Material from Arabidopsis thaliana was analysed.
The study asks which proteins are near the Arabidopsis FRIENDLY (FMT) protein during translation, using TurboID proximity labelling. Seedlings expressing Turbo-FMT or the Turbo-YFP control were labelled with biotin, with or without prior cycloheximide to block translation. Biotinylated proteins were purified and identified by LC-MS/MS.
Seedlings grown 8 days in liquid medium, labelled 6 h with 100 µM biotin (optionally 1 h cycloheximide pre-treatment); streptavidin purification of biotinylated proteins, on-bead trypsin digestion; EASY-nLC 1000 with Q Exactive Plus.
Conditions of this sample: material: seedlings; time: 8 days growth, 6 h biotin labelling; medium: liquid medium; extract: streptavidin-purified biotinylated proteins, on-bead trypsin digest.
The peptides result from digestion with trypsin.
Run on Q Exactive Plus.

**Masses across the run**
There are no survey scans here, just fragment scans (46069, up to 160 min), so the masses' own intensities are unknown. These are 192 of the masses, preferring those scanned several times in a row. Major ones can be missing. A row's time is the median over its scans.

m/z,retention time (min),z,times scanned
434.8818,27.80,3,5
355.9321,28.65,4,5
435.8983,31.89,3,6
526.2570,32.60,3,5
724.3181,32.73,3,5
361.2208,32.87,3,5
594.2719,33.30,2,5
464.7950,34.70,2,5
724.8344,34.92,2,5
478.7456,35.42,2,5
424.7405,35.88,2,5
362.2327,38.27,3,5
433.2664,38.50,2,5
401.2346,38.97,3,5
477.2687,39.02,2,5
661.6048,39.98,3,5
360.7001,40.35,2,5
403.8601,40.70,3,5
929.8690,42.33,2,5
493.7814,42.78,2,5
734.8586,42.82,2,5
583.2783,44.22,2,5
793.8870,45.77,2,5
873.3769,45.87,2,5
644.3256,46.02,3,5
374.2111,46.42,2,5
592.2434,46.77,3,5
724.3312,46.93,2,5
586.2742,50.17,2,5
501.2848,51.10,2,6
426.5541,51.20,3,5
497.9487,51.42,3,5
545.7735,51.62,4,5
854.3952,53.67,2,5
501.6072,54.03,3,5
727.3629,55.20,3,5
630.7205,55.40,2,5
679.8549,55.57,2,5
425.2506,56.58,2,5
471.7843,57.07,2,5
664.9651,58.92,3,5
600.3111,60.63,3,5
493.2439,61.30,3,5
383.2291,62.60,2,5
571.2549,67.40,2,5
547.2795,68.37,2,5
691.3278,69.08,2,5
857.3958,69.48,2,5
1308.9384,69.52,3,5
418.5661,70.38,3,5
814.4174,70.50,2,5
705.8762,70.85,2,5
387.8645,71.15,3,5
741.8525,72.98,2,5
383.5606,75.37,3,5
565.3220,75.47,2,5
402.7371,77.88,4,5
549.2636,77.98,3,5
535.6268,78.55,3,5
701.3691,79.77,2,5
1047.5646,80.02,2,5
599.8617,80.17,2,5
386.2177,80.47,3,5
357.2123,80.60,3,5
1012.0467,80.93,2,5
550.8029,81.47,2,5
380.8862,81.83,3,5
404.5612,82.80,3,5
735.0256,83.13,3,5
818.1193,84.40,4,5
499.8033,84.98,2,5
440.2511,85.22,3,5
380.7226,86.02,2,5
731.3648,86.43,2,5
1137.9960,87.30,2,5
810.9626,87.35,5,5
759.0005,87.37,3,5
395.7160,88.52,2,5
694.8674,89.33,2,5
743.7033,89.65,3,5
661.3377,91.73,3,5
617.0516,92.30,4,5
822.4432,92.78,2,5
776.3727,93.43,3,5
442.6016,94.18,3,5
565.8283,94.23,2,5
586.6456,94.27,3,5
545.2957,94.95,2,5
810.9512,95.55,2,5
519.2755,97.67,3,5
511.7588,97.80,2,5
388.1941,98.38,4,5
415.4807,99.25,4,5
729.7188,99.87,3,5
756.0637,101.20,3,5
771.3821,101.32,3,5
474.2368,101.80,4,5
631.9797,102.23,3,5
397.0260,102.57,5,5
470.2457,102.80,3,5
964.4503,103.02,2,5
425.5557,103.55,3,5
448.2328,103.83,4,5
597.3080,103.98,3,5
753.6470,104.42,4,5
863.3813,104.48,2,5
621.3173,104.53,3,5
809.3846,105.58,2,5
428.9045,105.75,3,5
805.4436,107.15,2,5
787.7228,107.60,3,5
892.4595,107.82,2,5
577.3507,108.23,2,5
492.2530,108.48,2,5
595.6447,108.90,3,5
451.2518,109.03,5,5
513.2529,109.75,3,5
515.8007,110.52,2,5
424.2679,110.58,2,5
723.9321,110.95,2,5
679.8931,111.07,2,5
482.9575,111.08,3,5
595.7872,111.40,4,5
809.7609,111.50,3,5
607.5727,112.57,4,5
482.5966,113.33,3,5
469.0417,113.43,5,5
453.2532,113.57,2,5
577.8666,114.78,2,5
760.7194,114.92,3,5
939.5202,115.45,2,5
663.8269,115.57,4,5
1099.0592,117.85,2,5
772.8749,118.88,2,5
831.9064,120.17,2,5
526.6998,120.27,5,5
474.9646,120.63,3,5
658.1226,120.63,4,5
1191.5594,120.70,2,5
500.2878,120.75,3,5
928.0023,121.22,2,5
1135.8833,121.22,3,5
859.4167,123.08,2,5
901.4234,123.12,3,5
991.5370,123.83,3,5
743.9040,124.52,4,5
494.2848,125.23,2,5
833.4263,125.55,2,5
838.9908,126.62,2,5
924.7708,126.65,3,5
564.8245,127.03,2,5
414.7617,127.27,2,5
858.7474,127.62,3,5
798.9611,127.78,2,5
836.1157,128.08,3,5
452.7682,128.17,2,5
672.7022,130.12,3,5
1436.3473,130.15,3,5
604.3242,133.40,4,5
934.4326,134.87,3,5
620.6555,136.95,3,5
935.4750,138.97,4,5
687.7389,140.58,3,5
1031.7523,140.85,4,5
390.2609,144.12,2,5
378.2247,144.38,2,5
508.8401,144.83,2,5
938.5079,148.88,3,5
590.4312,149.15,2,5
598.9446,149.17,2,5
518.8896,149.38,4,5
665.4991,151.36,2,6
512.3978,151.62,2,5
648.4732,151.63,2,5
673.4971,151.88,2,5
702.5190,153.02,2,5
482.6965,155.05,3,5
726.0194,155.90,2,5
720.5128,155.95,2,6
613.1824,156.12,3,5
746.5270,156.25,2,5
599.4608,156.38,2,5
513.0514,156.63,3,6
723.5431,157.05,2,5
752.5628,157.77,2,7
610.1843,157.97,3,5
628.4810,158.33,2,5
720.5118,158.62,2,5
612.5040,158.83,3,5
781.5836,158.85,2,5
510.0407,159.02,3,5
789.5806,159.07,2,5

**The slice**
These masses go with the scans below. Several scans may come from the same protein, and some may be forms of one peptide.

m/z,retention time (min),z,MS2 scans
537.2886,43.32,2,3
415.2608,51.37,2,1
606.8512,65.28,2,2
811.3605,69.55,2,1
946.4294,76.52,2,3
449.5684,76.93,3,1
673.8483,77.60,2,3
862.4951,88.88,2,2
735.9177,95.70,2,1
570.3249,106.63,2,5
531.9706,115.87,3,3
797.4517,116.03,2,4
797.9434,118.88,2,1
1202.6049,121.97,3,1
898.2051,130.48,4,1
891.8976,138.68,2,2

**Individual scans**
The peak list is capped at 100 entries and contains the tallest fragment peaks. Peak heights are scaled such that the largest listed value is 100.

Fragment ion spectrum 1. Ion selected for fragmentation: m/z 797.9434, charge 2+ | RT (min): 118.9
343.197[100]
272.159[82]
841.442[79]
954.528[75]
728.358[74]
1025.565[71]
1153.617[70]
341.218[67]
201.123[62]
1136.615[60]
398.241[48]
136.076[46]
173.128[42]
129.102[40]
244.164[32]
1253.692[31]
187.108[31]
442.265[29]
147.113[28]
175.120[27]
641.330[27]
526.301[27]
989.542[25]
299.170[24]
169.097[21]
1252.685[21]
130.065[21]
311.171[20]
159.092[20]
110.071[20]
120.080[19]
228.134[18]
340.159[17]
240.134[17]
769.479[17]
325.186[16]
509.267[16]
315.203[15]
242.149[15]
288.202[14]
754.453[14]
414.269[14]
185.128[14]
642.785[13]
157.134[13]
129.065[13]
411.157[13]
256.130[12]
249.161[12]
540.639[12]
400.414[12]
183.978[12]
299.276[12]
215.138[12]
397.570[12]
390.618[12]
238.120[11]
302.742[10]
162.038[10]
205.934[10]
Peak identities: y1-H2O (129.10); y1 (147.11); int(LA-CO) (157.13); a2 (173.13); int(LA) (185.13); b2 (201.12); int(VQ) (228.13); int(AAV) (242.15); y2 (244.16); b3 (272.16); int(AVQ) (299.17); a4 (315.20); b4-H2O (325.19); y3 (341.22); b4 (343.20); y4 (398.24); a5 (414.27); b5 (442.27); y5-NH3 (509.27); y5 (526.30); y6 (641.33); y7 (728.36); b8 (754.45); y8 (841.44); y9 (954.53); y10 (1025.57); y11 (1153.62); y12 (1252.69); y12 M+1 (1253.69)
Ranking:
#1 SLAAVQALLSN[+0.9840]QGPPK (0.98)
Source protein: Dynamin-2B (DRP2B, Q9LQ55)

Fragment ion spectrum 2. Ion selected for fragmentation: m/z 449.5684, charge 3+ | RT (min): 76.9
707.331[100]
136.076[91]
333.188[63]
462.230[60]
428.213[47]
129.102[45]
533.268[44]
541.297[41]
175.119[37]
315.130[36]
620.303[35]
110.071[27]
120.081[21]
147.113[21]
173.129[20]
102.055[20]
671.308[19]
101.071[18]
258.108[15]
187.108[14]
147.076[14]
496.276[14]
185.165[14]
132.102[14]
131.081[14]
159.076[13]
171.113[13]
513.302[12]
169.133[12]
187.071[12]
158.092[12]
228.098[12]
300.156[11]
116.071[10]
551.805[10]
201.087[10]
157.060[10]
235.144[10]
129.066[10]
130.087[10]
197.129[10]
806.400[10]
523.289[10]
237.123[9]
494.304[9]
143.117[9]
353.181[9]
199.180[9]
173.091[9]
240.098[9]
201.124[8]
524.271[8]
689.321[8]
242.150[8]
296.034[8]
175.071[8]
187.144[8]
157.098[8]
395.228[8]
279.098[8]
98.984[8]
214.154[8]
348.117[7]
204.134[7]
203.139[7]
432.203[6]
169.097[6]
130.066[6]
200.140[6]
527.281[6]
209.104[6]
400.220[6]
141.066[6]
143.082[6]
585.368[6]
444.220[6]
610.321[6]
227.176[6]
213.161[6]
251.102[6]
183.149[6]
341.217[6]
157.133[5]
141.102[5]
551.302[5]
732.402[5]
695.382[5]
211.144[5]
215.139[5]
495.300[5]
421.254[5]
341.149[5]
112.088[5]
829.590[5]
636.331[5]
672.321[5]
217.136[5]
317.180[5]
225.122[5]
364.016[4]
Peak identities: immonium Q (101.07); immonium E (102.06); immonium R-NH3 (112.09); a2 (143.12); y1-NH3 (158.09); b2 (171.11); y1 (175.12); int(AEG-H2O) (240.10); int(AEG) (258.11); b3 (300.16); int(GEQ) (315.13); y3 (333.19); int(QLV) (341.22); a4 (400.22); b4 (428.21); y4-H2O (444.22); y4 (462.23); a5 (513.30); b5-H2O (523.29); y10++ (524.27); y5 (533.27); b5 (541.30); y6 (620.30); y7-H2O (689.32); y7 (707.33); y8 (806.40)
Ranking:
#1 LGEQLVSSAEGTR (0.99)
Source protein: Dynamin-2B (DRP2B, Q9LQ55)

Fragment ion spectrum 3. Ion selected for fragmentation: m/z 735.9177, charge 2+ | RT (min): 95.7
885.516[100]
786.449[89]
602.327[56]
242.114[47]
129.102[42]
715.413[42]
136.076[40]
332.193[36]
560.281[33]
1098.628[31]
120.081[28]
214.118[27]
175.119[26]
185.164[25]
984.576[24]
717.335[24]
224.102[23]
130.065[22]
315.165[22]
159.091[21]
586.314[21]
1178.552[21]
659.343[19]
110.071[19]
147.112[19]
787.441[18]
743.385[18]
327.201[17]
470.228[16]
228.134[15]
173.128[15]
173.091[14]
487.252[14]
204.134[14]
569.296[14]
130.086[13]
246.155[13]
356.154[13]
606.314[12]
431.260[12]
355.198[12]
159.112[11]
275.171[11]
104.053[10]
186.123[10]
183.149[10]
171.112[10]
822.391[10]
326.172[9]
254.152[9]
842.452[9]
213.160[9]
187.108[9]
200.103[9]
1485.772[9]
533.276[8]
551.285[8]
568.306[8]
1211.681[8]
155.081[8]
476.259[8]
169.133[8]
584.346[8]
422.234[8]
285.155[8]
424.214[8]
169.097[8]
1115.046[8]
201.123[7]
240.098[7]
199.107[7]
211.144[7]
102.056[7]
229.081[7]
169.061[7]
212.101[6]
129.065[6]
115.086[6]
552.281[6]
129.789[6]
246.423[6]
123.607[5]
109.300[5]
Peak identities: int(GA) (129.07); y1-H2O (129.10); y1-NH3 (130.09); y1 (147.11); b2-H2O (155.08); int(VA) (171.11); b2 (173.09); int(SL-CO) (173.13); y2-H2O (186.12); y2-NH3 (187.11); int(SL) (201.12); y2 (204.13); int(NV) (214.12); int(LN) (228.13); b3-H2O (242.11); y3 (275.17); int(LGN) (285.16); y4-NH3 (315.17); int(LNV) (327.20); y4 (332.19); b4-H2O (355.20); y5 (431.26); b5-NH3 (470.23); b5 (487.25); b6-H2O (568.31); b6-NH3 (569.30); b6 (586.31); y7 (602.33); y8 (715.41); y9 (786.45); y10 (885.52); y11 (984.58); y12 (1098.63)
Ranking:
#1 ATSLNVVALGNVGAGK (0.99)
Source protein: Dynamin-2B (DRP2B, Q9LQ55)

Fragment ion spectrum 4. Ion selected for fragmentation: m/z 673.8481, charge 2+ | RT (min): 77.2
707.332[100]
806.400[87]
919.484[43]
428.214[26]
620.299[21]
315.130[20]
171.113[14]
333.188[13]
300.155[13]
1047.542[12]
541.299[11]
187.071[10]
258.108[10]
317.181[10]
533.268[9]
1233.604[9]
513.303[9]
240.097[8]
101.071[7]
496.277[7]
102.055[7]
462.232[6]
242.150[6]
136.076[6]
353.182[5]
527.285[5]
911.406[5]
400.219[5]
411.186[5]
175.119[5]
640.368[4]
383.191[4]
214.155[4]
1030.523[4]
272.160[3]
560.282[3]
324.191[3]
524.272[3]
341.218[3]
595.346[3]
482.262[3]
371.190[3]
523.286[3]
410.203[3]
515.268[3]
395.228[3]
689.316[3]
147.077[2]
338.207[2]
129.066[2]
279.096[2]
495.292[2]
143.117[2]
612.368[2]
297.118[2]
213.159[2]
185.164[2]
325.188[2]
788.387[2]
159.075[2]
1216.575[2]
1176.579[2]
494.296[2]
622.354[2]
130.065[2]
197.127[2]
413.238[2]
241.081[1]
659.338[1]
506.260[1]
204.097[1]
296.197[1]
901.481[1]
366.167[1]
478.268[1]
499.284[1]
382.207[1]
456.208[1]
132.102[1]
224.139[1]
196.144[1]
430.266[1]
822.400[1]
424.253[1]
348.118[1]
Same neutral mass as scan 2, in a different charge state and at about the same time. Shared peaks include scan 2's y1, y3, y4, y5, y6, y7, y8 and y10++.
Peak identities: immonium Q (101.07); immonium E (102.06); a2 (143.12); int(SA) (159.08); b2 (171.11); y1 (175.12); int(LV-CO) (185.16); int(GE) (187.07); int(LV) (213.16); int(QL-CO) (214.16); int(EQ-H2O) (240.10); int(QL) (242.15); int(EQ) (258.11); a3 (272.16); int(GEQ-H2O) (297.12); b3 (300.16); int(GEQ) (315.13); y3 (333.19); int(QLV) (341.22); int(EQL-H2O) (353.18); int(EQL) (371.19); a4 (400.22); b4-H2O (410.20); b4-NH3 (411.19); b4 (428.21); y4 (462.23); a5 (513.30); y10-H2O++ (515.27); b5-H2O (523.29); y10++ (524.27); y5 (533.27); b5 (541.30); a6 (612.37); y6 (620.30); b6-H2O (622.35); b6 (640.37); y7-H2O (689.32); y7 (707.33); y8-H2O (788.39); y8 (806.40); y9-H2O (901.48); y9 (919.48); y10-NH3 (1030.52); y10 (1047.54); y11 (1176.58); y12-NH3 (1216.58); y12 (1233.60)
Ranking:
#1 LGEQLVSSAEGTR (0.99)
Source protein: Dynamin-2B (DRP2B, Q9LQ55)

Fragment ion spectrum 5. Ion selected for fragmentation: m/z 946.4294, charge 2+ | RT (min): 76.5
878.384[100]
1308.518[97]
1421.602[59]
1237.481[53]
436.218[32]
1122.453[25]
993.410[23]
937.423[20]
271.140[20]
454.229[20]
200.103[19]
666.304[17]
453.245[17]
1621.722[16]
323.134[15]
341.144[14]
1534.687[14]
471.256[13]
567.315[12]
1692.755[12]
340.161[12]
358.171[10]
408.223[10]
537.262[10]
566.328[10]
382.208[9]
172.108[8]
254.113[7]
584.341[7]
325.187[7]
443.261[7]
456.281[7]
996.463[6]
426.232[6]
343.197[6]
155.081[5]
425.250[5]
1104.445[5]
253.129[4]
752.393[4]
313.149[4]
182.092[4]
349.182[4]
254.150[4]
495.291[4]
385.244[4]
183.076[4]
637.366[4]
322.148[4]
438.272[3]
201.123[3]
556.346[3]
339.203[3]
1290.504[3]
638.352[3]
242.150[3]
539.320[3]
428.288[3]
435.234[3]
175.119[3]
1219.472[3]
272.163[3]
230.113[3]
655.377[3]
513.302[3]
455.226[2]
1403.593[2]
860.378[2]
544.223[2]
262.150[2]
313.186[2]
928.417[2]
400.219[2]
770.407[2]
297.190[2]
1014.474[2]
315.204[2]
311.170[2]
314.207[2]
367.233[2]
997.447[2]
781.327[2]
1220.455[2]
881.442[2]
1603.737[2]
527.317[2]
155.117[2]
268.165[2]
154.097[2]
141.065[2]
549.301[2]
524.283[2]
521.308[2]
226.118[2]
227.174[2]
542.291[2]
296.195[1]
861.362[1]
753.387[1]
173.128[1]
Peak identities: a2 (172.11); int(SL-CO) (173.13); y1 (175.12); b2-H2O (182.09); b2-NH3 (183.08); b2 (200.10); int(SL) (201.12); int(LL) (227.17); int(AAS) (230.11); b3-H2O (253.13); b3-NH3 (254.11); y2 (262.15); b3 (271.14); int(SLL-H2O) (296.20); int(SLL) (314.21); b4-H2O (340.16); b4-NH3 (341.14); int(AASL) (343.20); y3 (349.18); b4 (358.17); int(ASLL) (385.24); y4 (436.22); a5 (443.26); b5-H2O (453.25); b5-NH3 (454.23); b5 (471.26); y5 (537.26); a6 (556.35); b6-H2O (566.33); b6-NH3 (567.32); b6 (584.34); b7-H2O (637.37); b7-NH3 (638.35); b7 (655.38); y6 (666.30); b8-H2O (752.39); b8 (770.41); y7 (781.33); y8-H2O (860.38); y8-NH3 (861.36); y8 (878.38); b9-H2O (881.44); parent-H2O++ (937.42); y9 (993.41); b10-H2O (996.46); b10-NH3 (997.45); b10 (1014.47); y10-H2O (1104.45); y10 (1122.45); y11-H2O (1219.47); y11-NH3 (1220.46); y11 (1237.48); y12-H2O (1290.50); y12 (1308.52); y13-H2O (1403.59); y13 (1421.60); y14 (1534.69); y15 (1621.72); y16 (1692.76)
Ranking:
#1 QAASLLADEDPDETSSSR (0.99)
Source protein: Dynamin-2B (DRP2B, Q9LQ55)

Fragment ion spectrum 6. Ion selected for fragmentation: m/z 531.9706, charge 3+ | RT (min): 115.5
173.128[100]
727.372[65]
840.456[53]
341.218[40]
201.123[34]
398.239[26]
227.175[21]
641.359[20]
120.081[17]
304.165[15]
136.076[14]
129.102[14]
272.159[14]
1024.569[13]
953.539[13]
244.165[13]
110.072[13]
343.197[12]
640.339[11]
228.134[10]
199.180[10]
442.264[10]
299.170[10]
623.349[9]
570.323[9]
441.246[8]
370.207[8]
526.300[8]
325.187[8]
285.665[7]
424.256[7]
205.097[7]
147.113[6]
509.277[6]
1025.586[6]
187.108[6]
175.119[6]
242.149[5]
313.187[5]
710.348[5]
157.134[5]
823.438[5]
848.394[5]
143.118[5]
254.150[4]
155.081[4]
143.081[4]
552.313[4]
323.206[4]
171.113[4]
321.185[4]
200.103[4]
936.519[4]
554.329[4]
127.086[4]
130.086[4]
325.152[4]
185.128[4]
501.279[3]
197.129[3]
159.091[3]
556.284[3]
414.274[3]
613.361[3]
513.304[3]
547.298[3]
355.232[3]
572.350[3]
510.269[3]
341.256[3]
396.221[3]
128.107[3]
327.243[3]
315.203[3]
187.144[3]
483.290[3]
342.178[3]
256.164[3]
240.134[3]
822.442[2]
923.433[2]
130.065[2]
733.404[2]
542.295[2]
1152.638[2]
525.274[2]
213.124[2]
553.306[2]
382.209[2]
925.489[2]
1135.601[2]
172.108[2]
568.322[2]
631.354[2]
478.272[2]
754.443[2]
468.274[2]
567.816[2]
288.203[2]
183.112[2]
Relative to scan 1, the neutral mass is about 0.98 Da lighter. Recurring here: scan 1's b4, b5, b8, y1, y2, y3, y4 and y5. Shifted by that mass: scan 1's y6 to 640.34, y7 to 727.37, y8 to 840.46, y9 to 953.54, y10 to 1024.57.
Peak identities: int(GP-CO) (127.09); y1-H2O (129.10); y1-NH3 (130.09); int(AA) (143.08); y1 (147.11); int(GP) (155.08); int(LA-CO) (157.13); y3++ (171.11); int(QA-CO) (172.11); a2 (173.13); b2-H2O (183.11); int(LA) (185.13); int(LL-CO) (199.18); int(QA) (200.10); b2 (201.12); int(LL) (227.18); int(VQ) (228.13); int(AAV) (242.15); y2 (244.17); b3-H2O (254.15); int(LAA) (256.16); b3 (272.16); int(AVQ) (299.17); int(QAL) (313.19); a4 (315.20); y3-H2O (323.21); b4-H2O (325.19); y3 (341.22); b4 (343.20); int(LAAV) (355.23); int(AAVQ) (370.21); y4 (398.24); b5-H2O (424.26); b5 (442.26); y5 (526.30); b6-H2O (552.31); y11-H2O++ (567.82); y11-H2O++ M+1 (568.32); b6 (570.32); a7 (613.36); b7-H2O (623.35); y6 (640.34); b7 (641.36); y7-NH3 (710.35); y7 (727.37); b8 (754.44); y8-H2O (822.44); y8 (840.46); y9-NH3 (936.52); y9 (953.54); y10 (1024.57); y11-NH3 (1135.60); y11 (1152.64)
Ranking:
#1 SLAAVQALLSNQGPPK (0.99)
Source protein: Dynamin-2B (DRP2B, Q9LQ55)

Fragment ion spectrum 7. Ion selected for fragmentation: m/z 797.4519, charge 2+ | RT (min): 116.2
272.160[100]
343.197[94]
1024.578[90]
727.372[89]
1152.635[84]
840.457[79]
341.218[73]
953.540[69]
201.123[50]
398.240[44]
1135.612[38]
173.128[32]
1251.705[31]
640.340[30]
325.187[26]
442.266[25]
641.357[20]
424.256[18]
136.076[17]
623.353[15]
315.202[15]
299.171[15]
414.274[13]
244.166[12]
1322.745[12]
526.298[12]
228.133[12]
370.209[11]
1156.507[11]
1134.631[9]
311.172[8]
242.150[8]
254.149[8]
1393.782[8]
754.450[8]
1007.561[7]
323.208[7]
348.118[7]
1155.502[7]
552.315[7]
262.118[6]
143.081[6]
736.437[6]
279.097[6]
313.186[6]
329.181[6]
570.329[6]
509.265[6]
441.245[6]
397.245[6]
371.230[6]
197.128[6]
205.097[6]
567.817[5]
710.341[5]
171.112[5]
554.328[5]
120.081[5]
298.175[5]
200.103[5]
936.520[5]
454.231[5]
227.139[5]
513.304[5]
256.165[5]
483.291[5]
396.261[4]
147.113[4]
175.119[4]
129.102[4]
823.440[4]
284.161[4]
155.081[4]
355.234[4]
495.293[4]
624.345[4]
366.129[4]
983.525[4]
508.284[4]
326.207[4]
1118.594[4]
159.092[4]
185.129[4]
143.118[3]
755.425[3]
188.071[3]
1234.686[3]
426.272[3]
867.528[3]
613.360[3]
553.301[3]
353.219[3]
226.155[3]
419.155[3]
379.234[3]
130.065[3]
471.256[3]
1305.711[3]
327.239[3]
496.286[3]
The same neutral mass as scan 6, at another charge. The peaks in common include scan 6's y4, y5, y6, y7, y8, y9, y10 and y11.
Peak identities: y1-H2O (129.10); int(AA) (143.08); int(AV-CO) (143.12); y1 (147.11); int(GP) (155.08); int(AV) (171.11); a2 (173.13); int(LA) (185.13); int(QA) (200.10); b2 (201.12); y2-H2O (226.16); y2-NH3 (227.14); int(VQ) (228.13); int(AAV) (242.15); y2 (244.17); b3-H2O (254.15); int(LAA) (256.17); b3 (272.16); int(AVQ) (299.17); int(QAL) (313.19); a4 (315.20); y3-H2O (323.21); b4-H2O (325.19); y3 (341.22); b4 (343.20); int(LAAV) (355.23); int(AAVQ) (370.21); y4 (398.24); a5 (414.27); b5-H2O (424.26); int(QALL) (426.27); b5 (442.27); y5 (526.30); b6-H2O (552.32); b6-NH3 (553.30); y11-H2O++ (567.82); b6 (570.33); b7-H2O (623.35); y6 (640.34); b7 (641.36); y7-NH3 (710.34); y7 (727.37); b8-H2O (736.44); b8 (754.45); y8 (840.46); b9 (867.53); y9-NH3 (936.52); y9 (953.54); y10 (1024.58); y11-H2O (1134.63); y11-NH3 (1135.61); y11 (1152.64); y12-NH3 (1234.69); y12 (1251.71); y13-NH3 (1305.71); y13 (1322.75); y14 (1393.78)
Ranking:
#1 SLAAVQALLSNQGPPK (0.99)
Source protein: Dynamin-2B (DRP2B, Q9LQ55)

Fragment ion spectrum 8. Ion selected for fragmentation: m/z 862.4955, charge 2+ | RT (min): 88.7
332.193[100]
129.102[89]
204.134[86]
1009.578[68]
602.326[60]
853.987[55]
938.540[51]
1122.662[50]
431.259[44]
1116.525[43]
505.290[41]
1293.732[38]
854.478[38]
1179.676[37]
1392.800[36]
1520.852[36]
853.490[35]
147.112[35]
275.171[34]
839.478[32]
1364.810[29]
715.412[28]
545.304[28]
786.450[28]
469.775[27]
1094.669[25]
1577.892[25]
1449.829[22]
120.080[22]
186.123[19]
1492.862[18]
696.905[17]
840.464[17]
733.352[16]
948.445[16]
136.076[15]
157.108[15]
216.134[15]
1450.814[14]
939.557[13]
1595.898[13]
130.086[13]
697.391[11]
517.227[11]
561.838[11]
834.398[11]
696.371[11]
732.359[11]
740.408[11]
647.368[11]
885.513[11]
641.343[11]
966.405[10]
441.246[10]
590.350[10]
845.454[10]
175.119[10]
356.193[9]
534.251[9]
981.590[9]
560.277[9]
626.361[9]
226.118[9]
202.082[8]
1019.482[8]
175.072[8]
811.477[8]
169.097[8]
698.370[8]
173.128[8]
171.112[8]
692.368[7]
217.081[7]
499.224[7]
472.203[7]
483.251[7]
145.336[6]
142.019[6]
Relative to scan 3, the neutral mass is about 253.16 Da heavier. Recurring here: scan 3's y2, y3, y4, y5, y7, y8, y9 and y10. Shifted by that mass: that scan's b5 to 740.41 (b7 here), b6 to 839.48 (b8 here).
Peak identities: y1-H2O (129.10); y1-NH3 (130.09); y1 (147.11); int(PA) (169.10); int(VA) (171.11); y2-H2O (186.12); y2 (204.13); y3 (275.17); y4 (332.19); int(ALGN) (356.19); y5 (431.26); b9++ (469.78); b10++ (505.29); y6 (545.30); b11++ (561.84); b12++ (590.35); y7 (602.33); b6 (626.36); b13++ (647.37); b14++ (696.91); y8 (715.41); b7 (740.41); y9 (786.45); a8 (811.48); b8 (839.48); parent-H2O++ (853.49); parent-NH3++ (853.99); y10 (885.51); b9 (938.54); a10 (981.59); b10 (1009.58); a11 (1094.67); b11 (1122.66); b12 (1179.68); b13 (1293.73); a14 (1364.81); b14 (1392.80); b15 (1449.83); a16 (1492.86); b16 (1520.85); b17 (1577.89)
Ranking:
#1 RPATSLNVVALGNVGAGK (0.99)
Source protein: Dynamin-2B (DRP2B, Q9LQ55)

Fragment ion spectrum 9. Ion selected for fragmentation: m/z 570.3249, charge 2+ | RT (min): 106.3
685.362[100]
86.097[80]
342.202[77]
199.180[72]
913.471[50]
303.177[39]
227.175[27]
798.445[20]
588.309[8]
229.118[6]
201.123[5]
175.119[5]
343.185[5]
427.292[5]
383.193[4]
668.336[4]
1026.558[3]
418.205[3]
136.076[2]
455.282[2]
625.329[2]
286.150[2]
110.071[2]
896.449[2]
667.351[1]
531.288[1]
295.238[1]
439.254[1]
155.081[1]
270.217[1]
Peak identities: immonium L/I (86.10); int(PG) (155.08); y1 (175.12); a2 (199.18); int(ID-CO) (201.12); b2 (227.18); int(ID) (229.12); y2-NH3 (286.15); y2 (303.18); b3 (342.20); y6++ (343.19); int(DLPG) (383.19); y3 (418.21); a4 (427.29); int(IDLP) (439.25); b4 (455.28); y4 (531.29); y5 (588.31); y6-H2O (667.35); y6-NH3 (668.34); y6 (685.36); y7 (798.45); y8-NH3 (896.45); y8 (913.47); y9 (1026.56)
Ranking:
#1 LIDLPGLDQR (0.99)
Source protein: Dynamin-2B (DRP2B, Q9LQ55)

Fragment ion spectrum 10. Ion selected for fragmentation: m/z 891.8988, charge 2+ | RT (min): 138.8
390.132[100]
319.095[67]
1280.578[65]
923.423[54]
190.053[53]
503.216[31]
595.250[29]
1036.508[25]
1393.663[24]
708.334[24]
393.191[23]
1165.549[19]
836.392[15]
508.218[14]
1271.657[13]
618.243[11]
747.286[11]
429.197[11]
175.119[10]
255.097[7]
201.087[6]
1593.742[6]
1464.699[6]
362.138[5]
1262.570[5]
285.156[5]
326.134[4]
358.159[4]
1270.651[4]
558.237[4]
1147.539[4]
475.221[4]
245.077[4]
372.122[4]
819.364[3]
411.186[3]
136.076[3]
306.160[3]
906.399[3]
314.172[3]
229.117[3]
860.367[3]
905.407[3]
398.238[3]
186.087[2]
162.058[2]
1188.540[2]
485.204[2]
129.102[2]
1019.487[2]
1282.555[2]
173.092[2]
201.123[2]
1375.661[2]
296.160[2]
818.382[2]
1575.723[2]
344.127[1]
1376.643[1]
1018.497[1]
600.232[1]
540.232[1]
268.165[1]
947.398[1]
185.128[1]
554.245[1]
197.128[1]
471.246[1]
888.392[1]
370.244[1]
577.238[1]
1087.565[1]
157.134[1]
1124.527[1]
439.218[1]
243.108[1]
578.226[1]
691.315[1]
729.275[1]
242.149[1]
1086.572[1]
Peak identities: int(AI-CO) (157.13); a1 (162.06); int(EA-CO) (173.09); y1 (175.12); int(AI) (185.13); b1 (190.05); int(EA) (201.09); int(LS) (201.12); int(ID) (229.12); int(QL) (242.15); int(DE) (245.08); b2-CH4SO (255.10); int(EAI-H2O) (296.16); y2 (306.16); int(EAI) (314.17); b2 (319.10); b3-CH4SO (326.13); int(IDE) (358.16); a3 (362.14); b3-H2O (372.12); b3 (390.13); y3 (393.19); int(EAID) (429.20); b4-CH4SO (439.22); int(IDEL) (471.25); a4 (475.22); b4-H2O (485.20); b4 (503.22); y4 (508.22); b5-CH4SO (554.25); y5-H2O (577.24); y5-NH3 (578.23); y5 (595.25); b5-H2O (600.23); b5 (618.24); y6 (708.33); b6-H2O (729.28); b6 (747.29); y7-H2O (818.38); y7-NH3 (819.36); y7 (836.39); b7 (860.37); y8-H2O (905.41); y8-NH3 (906.40); y8 (923.42); b8 (947.40); y9-H2O (1018.50); y9-NH3 (1019.49); y9 (1036.51); y10-H2O (1147.54); y10 (1165.55); b10 (1188.54); y11-H2O (1262.57); y11 (1280.58); y12-H2O (1375.66); y12-NH3 (1376.64); y12 (1393.66); y13 (1464.70); y14-H2O (1575.72); y14 (1593.74)
Ranking:
#1 [+42.0106]-M[+15.9949]EAIDELSQLSDSMR (0.99)
Source protein: Dynamin-2B (DRP2B, Q9LQ55)

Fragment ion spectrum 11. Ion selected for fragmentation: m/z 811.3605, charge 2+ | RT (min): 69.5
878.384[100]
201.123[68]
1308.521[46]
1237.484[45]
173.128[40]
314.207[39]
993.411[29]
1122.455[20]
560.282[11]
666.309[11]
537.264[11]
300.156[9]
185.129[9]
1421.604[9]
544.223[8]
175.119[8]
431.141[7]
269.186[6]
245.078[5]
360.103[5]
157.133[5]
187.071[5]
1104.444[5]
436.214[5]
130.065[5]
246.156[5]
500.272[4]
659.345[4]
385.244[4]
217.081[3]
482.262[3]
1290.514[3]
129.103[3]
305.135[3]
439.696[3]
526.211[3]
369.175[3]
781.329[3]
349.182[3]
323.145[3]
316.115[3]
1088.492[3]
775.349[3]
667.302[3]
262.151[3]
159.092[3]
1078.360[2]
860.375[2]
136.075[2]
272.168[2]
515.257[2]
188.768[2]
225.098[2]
Compared with scan 5, the neutral mass is about 270.14 Da lighter. Recurring here: that scan's y6, y7, y8, y9, y10, y11, y12 and y13. Shifted by that mass: that scan's b5 to 201.12 (b2 here), b6 to 314.21 (b3 here), b7 to 385.24 (b4 here), b8 to 500.27 (b5 here).
Peak identities: int(LA-CO) (157.13); a2 (173.13); y1 (175.12); int(LA) (185.13); int(AD) (187.07); b2 (201.12); int(DE-CO) (217.08); int(DE) (245.08); y2 (262.15); int(LAD) (300.16); b3 (314.21); int(ADE) (316.12); y3 (349.18); int(DED) (360.10); b4 (385.24); int(ADED) (431.14); y4 (436.21); y8++ (439.70); b5-H2O (482.26); b5 (500.27); y5 (537.26); y6 (666.31); y7 (781.33); y8-H2O (860.38); y8 (878.38); y9 (993.41); y10-H2O (1104.44); y10 (1122.46); y11 (1237.48); y12-H2O (1290.51); y12 (1308.52); y13 (1421.60)
Ranking:
#1 SLLADEDPDETSSSR (0.99)
Source protein: Dynamin-2B (DRP2B, Q9LQ55)

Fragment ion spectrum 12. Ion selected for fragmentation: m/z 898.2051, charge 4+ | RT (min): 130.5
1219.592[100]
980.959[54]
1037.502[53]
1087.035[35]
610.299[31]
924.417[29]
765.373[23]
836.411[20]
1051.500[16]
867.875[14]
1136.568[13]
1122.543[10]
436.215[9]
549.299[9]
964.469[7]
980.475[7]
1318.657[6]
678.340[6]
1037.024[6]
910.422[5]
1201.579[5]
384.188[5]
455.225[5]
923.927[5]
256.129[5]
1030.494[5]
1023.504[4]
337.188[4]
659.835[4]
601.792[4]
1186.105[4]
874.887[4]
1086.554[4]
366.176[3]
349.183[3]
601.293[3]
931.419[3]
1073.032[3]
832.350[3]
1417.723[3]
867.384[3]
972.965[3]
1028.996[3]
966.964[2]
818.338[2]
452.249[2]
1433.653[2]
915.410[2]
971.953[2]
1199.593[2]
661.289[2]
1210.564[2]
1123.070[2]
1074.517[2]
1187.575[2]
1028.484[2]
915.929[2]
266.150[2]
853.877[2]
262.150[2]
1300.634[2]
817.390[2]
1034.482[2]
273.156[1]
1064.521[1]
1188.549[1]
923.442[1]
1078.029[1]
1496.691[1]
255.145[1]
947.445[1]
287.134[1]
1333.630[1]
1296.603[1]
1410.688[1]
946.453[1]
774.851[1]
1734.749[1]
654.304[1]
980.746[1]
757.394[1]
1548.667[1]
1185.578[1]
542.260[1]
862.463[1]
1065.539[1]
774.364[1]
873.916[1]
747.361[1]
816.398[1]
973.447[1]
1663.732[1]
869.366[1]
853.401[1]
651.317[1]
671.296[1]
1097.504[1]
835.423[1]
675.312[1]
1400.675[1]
Peak identities: int(PAS) (256.13); y2 (262.15); y5-H2O++ (266.15); int(ASQ) (287.13); y3 (349.18); int(PASQ) (384.19); y4 (436.22); int(PASQA) (455.23); int(PASQAS) (542.26); y5 (549.30); y12-H2O++ (601.29); y12-NH3++ (601.79); y12++ (610.30); y13-NH3++ (651.32); b18+++ (654.30); y13++ (659.84); b6 (661.29); y6 (678.34); y7-H2O (747.36); y7 (765.37); b7 (774.36); b14++ (774.85); b15++ (832.35); y8 (836.41); b16++ (867.88); b17-H2O++ (915.41); b17++ (924.42); y9-H2O (946.45); y9-NH3 (947.45); y9 (964.47); b18-H2O++ (971.95); b18++ (980.96); b19-H2O++ (1028.48); b19-NH3++ (1029.00); y10-NH3 (1034.48); b19++ (1037.50); y10 (1051.50); b20-H2O++ (1078.03); b20++ (1087.04); b10 (1097.50); y11 (1122.54); b21++ (1136.57); b22++ (1186.11); y12-H2O (1201.58); y12 (1219.59); b12 (1296.60); y13-H2O (1300.63); y13 (1318.66); y14 (1417.72); b13 (1433.65); b14 (1548.67); b16 (1734.75)
Ranking:
#1 IVDDSMIGEHAQHN[+0.9840]DAILLVVVPASQASEISSSR (0.95)
Source protein: Dynamin-2B (DRP2B, Q9LQ55)

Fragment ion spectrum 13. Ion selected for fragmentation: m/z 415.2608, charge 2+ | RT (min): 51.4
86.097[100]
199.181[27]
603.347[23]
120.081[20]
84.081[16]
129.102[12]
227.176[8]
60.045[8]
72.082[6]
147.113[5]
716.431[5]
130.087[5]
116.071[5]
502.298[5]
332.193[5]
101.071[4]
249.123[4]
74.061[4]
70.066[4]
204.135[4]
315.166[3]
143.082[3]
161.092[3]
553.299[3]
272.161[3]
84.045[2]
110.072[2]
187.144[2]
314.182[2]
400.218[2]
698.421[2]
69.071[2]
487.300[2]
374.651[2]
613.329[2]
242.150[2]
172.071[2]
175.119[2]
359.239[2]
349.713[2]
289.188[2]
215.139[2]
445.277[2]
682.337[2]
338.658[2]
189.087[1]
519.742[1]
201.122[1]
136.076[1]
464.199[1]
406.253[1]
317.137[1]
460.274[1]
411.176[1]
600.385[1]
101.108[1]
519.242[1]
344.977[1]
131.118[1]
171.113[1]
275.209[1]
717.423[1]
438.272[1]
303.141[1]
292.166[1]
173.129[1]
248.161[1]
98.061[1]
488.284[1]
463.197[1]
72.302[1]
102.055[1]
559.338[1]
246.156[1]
Peak identities: immonium T (74.06); immonium Q-NH3 (84.05); immonium K-NH3 (84.08); immonium L/I (86.10); immonium Q (101.07); immonium K (101.11); y1-H2O (129.10); y1-NH3 (130.09); y1 (147.11); int(GL) (171.11); int(LT-CO) (187.14); a2 (199.18); y2 (204.14); int(LT) (215.14); b2 (227.18); int(LQ) (242.15); int(LTG) (272.16); y3-H2O (314.18); y3-NH3 (315.17); y3 (332.19); y7-H2O++ (349.71); int(TGLQ) (400.22); parent-H2O++ (406.25); y4 (445.28); y5 (502.30); y6 (603.35); y7-H2O (698.42); y7 (716.43)
Ranking:
#1 ILTGLQGK (0.99)
Source protein: Dynamin-2B (DRP2B, Q9LQ55)

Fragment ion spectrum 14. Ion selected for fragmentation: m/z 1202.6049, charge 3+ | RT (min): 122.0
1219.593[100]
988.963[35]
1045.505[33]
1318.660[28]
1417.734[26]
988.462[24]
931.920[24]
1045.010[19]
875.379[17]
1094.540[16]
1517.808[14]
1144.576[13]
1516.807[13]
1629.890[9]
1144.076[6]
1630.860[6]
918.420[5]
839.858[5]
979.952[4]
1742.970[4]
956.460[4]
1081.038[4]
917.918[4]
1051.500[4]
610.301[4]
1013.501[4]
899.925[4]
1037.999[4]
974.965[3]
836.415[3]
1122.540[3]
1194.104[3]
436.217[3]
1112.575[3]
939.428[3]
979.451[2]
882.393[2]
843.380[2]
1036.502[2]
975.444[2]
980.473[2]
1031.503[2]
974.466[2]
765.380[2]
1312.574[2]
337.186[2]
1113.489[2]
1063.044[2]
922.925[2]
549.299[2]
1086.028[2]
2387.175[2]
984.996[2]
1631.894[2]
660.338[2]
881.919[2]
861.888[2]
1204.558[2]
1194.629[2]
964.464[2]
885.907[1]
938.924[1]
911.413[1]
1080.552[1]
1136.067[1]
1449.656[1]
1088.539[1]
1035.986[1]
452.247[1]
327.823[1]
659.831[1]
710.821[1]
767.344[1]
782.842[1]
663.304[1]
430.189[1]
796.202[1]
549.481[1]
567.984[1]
Peak identities: y4 (436.22); y5 (549.30); y12++ (610.30); y13++ (659.83); y6-H2O (660.34); y7 (765.38); y8 (836.42); b15++ (839.86); b16++ (875.38); b17-H2O++ (922.93); b17++ (931.92); y9 (964.46); b18-H2O++ (979.45); b18-NH3++ (979.95); b18++ (988.46); b18++ M+1 (988.96); b19-H2O++ (1035.99); b19-NH3++ (1036.50); b19++ (1045.01); b19++ M+1 (1045.51); y10 (1051.50); b20-NH3++ (1086.03); b20++ (1094.54); b10 (1113.49); y11 (1122.54); b21++ (1144.08); b21++ M+1 (1144.58); y12 (1219.59); b12 (1312.57); y13 (1318.66); y14 (1417.73); b13 (1449.66); y15 (1516.81); y15 M+1 (1517.81); y16 (1629.89); y17 (1742.97)
Ranking:
#1 IVDDSM[+15.9949]IGEHAQHNDAILLVVVPASQASEISSSR selected as M+1 (0.95)
Source protein: Dynamin-2B (DRP2B, Q9LQ55)

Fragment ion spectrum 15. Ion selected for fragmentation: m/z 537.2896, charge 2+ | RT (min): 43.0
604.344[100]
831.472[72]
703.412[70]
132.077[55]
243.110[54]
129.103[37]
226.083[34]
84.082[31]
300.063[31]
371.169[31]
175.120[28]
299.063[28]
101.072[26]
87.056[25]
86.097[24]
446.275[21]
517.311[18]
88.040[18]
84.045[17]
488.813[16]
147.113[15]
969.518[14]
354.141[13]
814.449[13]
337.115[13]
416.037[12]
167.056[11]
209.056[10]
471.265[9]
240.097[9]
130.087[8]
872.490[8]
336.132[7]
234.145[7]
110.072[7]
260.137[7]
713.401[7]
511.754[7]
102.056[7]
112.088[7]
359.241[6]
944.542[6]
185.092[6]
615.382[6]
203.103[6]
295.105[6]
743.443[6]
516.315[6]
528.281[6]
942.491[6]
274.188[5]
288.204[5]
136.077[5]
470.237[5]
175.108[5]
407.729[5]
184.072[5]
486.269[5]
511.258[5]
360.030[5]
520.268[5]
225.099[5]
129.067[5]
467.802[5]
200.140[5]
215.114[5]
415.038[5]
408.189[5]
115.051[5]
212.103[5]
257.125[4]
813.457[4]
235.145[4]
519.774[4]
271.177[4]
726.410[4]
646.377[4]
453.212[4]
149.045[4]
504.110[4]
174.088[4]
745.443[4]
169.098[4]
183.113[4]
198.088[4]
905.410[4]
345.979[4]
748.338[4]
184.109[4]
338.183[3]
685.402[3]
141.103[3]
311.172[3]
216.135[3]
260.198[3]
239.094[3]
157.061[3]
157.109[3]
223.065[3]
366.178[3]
Peak identities: immonium Q-NH3 (84.05); immonium L/I (86.10); a1 (87.06); immonium Q (101.07); immonium R-NH3 (112.09); y1-H2O (157.11); y1 (175.12); a2 (215.11); b2-H2O (225.10); b2-NH3 (226.08); b2 (243.11); int(QQ) (257.13); y2-NH3 (271.18); y2 (288.20); b3-NH3 (354.14); y3 (359.24); b3 (371.17); y8-NH3++ (407.73); y4 (446.28); b4-NH3 (453.21); b4 (470.24); y9-H2O++ (471.27); y5 (517.31); parent-H2O++ (528.28); y6 (604.34); y7-H2O (685.40); y7 (703.41); y8-H2O (813.46); y8-NH3 (814.45); y8 (831.47)
Ranking:
#1 NQQVSASALR (0.99)
Source protein: Dynamin-2B (DRP2B, Q9LQ55)

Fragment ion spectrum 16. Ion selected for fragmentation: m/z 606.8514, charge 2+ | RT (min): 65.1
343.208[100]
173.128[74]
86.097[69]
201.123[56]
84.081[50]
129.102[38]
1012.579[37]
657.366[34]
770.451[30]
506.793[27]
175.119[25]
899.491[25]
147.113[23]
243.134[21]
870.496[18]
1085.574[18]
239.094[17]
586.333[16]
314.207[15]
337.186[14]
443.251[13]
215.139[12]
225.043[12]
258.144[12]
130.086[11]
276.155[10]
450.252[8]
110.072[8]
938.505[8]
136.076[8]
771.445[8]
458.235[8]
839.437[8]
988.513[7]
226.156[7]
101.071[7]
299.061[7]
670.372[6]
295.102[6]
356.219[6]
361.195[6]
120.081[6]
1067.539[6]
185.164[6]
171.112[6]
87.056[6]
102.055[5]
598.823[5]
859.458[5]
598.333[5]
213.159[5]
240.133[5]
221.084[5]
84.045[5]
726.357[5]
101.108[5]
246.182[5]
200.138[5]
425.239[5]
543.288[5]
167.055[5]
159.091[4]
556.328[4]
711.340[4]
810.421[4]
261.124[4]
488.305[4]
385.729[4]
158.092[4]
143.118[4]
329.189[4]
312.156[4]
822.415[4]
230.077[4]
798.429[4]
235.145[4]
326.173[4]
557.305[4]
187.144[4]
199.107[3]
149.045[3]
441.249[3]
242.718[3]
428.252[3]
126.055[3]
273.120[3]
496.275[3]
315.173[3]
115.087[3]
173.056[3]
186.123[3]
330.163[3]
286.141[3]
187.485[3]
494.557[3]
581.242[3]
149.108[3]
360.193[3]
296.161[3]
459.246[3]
Peak identities: immonium E-H2O (84.05); immonium K-NH3 (84.08); immonium L/I (86.10); immonium K (101.11); immonium E (102.06); y1-NH3 (158.09); a2 (173.13); y1 (175.12); int(VL-CO) (185.16); int(AK) (200.14); b2 (201.12); int(VL) (213.16); int(LE-CO) (215.14); int(LE) (243.13); b3 (314.21); y6++ (329.19); y3 (343.21); int(LEL) (356.22); y7++ (385.73); b4-H2O (425.24); int(LAKD) (428.25); y8-H2O++ (441.25); b4 (443.25); y8++ (450.25); y4 (458.24); y9++ (506.79); b5 (556.33); y5 (586.33); parent-NH3++ (598.33); y6 (657.37); y7 (770.45); b8 (870.50); y8 (899.49); y9 (1012.58)
Ranking:
#1 TVLELAKDPAR (0.99)
Source protein: Dynamin-2B (DRP2B, Q9LQ55)
Looks chimeric with: KPENWALVEK (2+, m/z 607.33): y1 (147.11); b2 (226.16); y2 (276.16); y4 (488.31); b6 (726.36); b7 (839.44); b8 (938.51); y8 (988.51)

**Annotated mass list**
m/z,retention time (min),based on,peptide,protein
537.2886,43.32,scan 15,NQQVSASALR,DRP2B
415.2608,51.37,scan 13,ILTGLQGK,DRP2B
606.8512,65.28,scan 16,TVLELAKDPAR,DRP2B
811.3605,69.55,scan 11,SLLADEDPDETSSSR,DRP2B
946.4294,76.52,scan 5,QAASLLADEDPDETSSSR,DRP2B
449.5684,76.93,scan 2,LGEQLVSSAEGTR,DRP2B
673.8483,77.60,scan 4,LGEQLVSSAEGTR,DRP2B
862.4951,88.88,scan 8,RPATSLNVVALGNVGAGK,DRP2B
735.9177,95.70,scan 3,ATSLNVVALGNVGAGK,DRP2B
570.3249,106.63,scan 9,LIDLPGLDQR,DRP2B
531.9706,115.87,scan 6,SLAAVQALLSNQGPPK,DRP2B
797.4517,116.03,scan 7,SLAAVQALLSNQGPPK,DRP2B
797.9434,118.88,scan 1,SLAAVQALLSN[+0.9840]QGPPK,DRP2B
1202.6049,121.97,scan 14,IVDDSM[+15.9949]IGEHAQHNDAILLVVVPASQASEISSSR selected as M+1,DRP2B
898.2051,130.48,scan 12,IVDDSMIGEHAQHN[+0.9840]DAILLVVVPASQASEISSSR,DRP2B
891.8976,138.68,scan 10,[+42.0106]-M[+15.9949]EAIDELSQLSDSMR,DRP2B

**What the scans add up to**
- Scans 1, 2, 3, 4, 5, 6, 7, 8, 9, 10, 11, 12, 13, 14, 15 and 16: 12 peptides of Dynamin-2B (DRP2B, Q9LQ55). These scans cover residues 1-51, 99-108, 141-184, 215-230, 305-312, 323-335 and 416-426 of its 920 residues.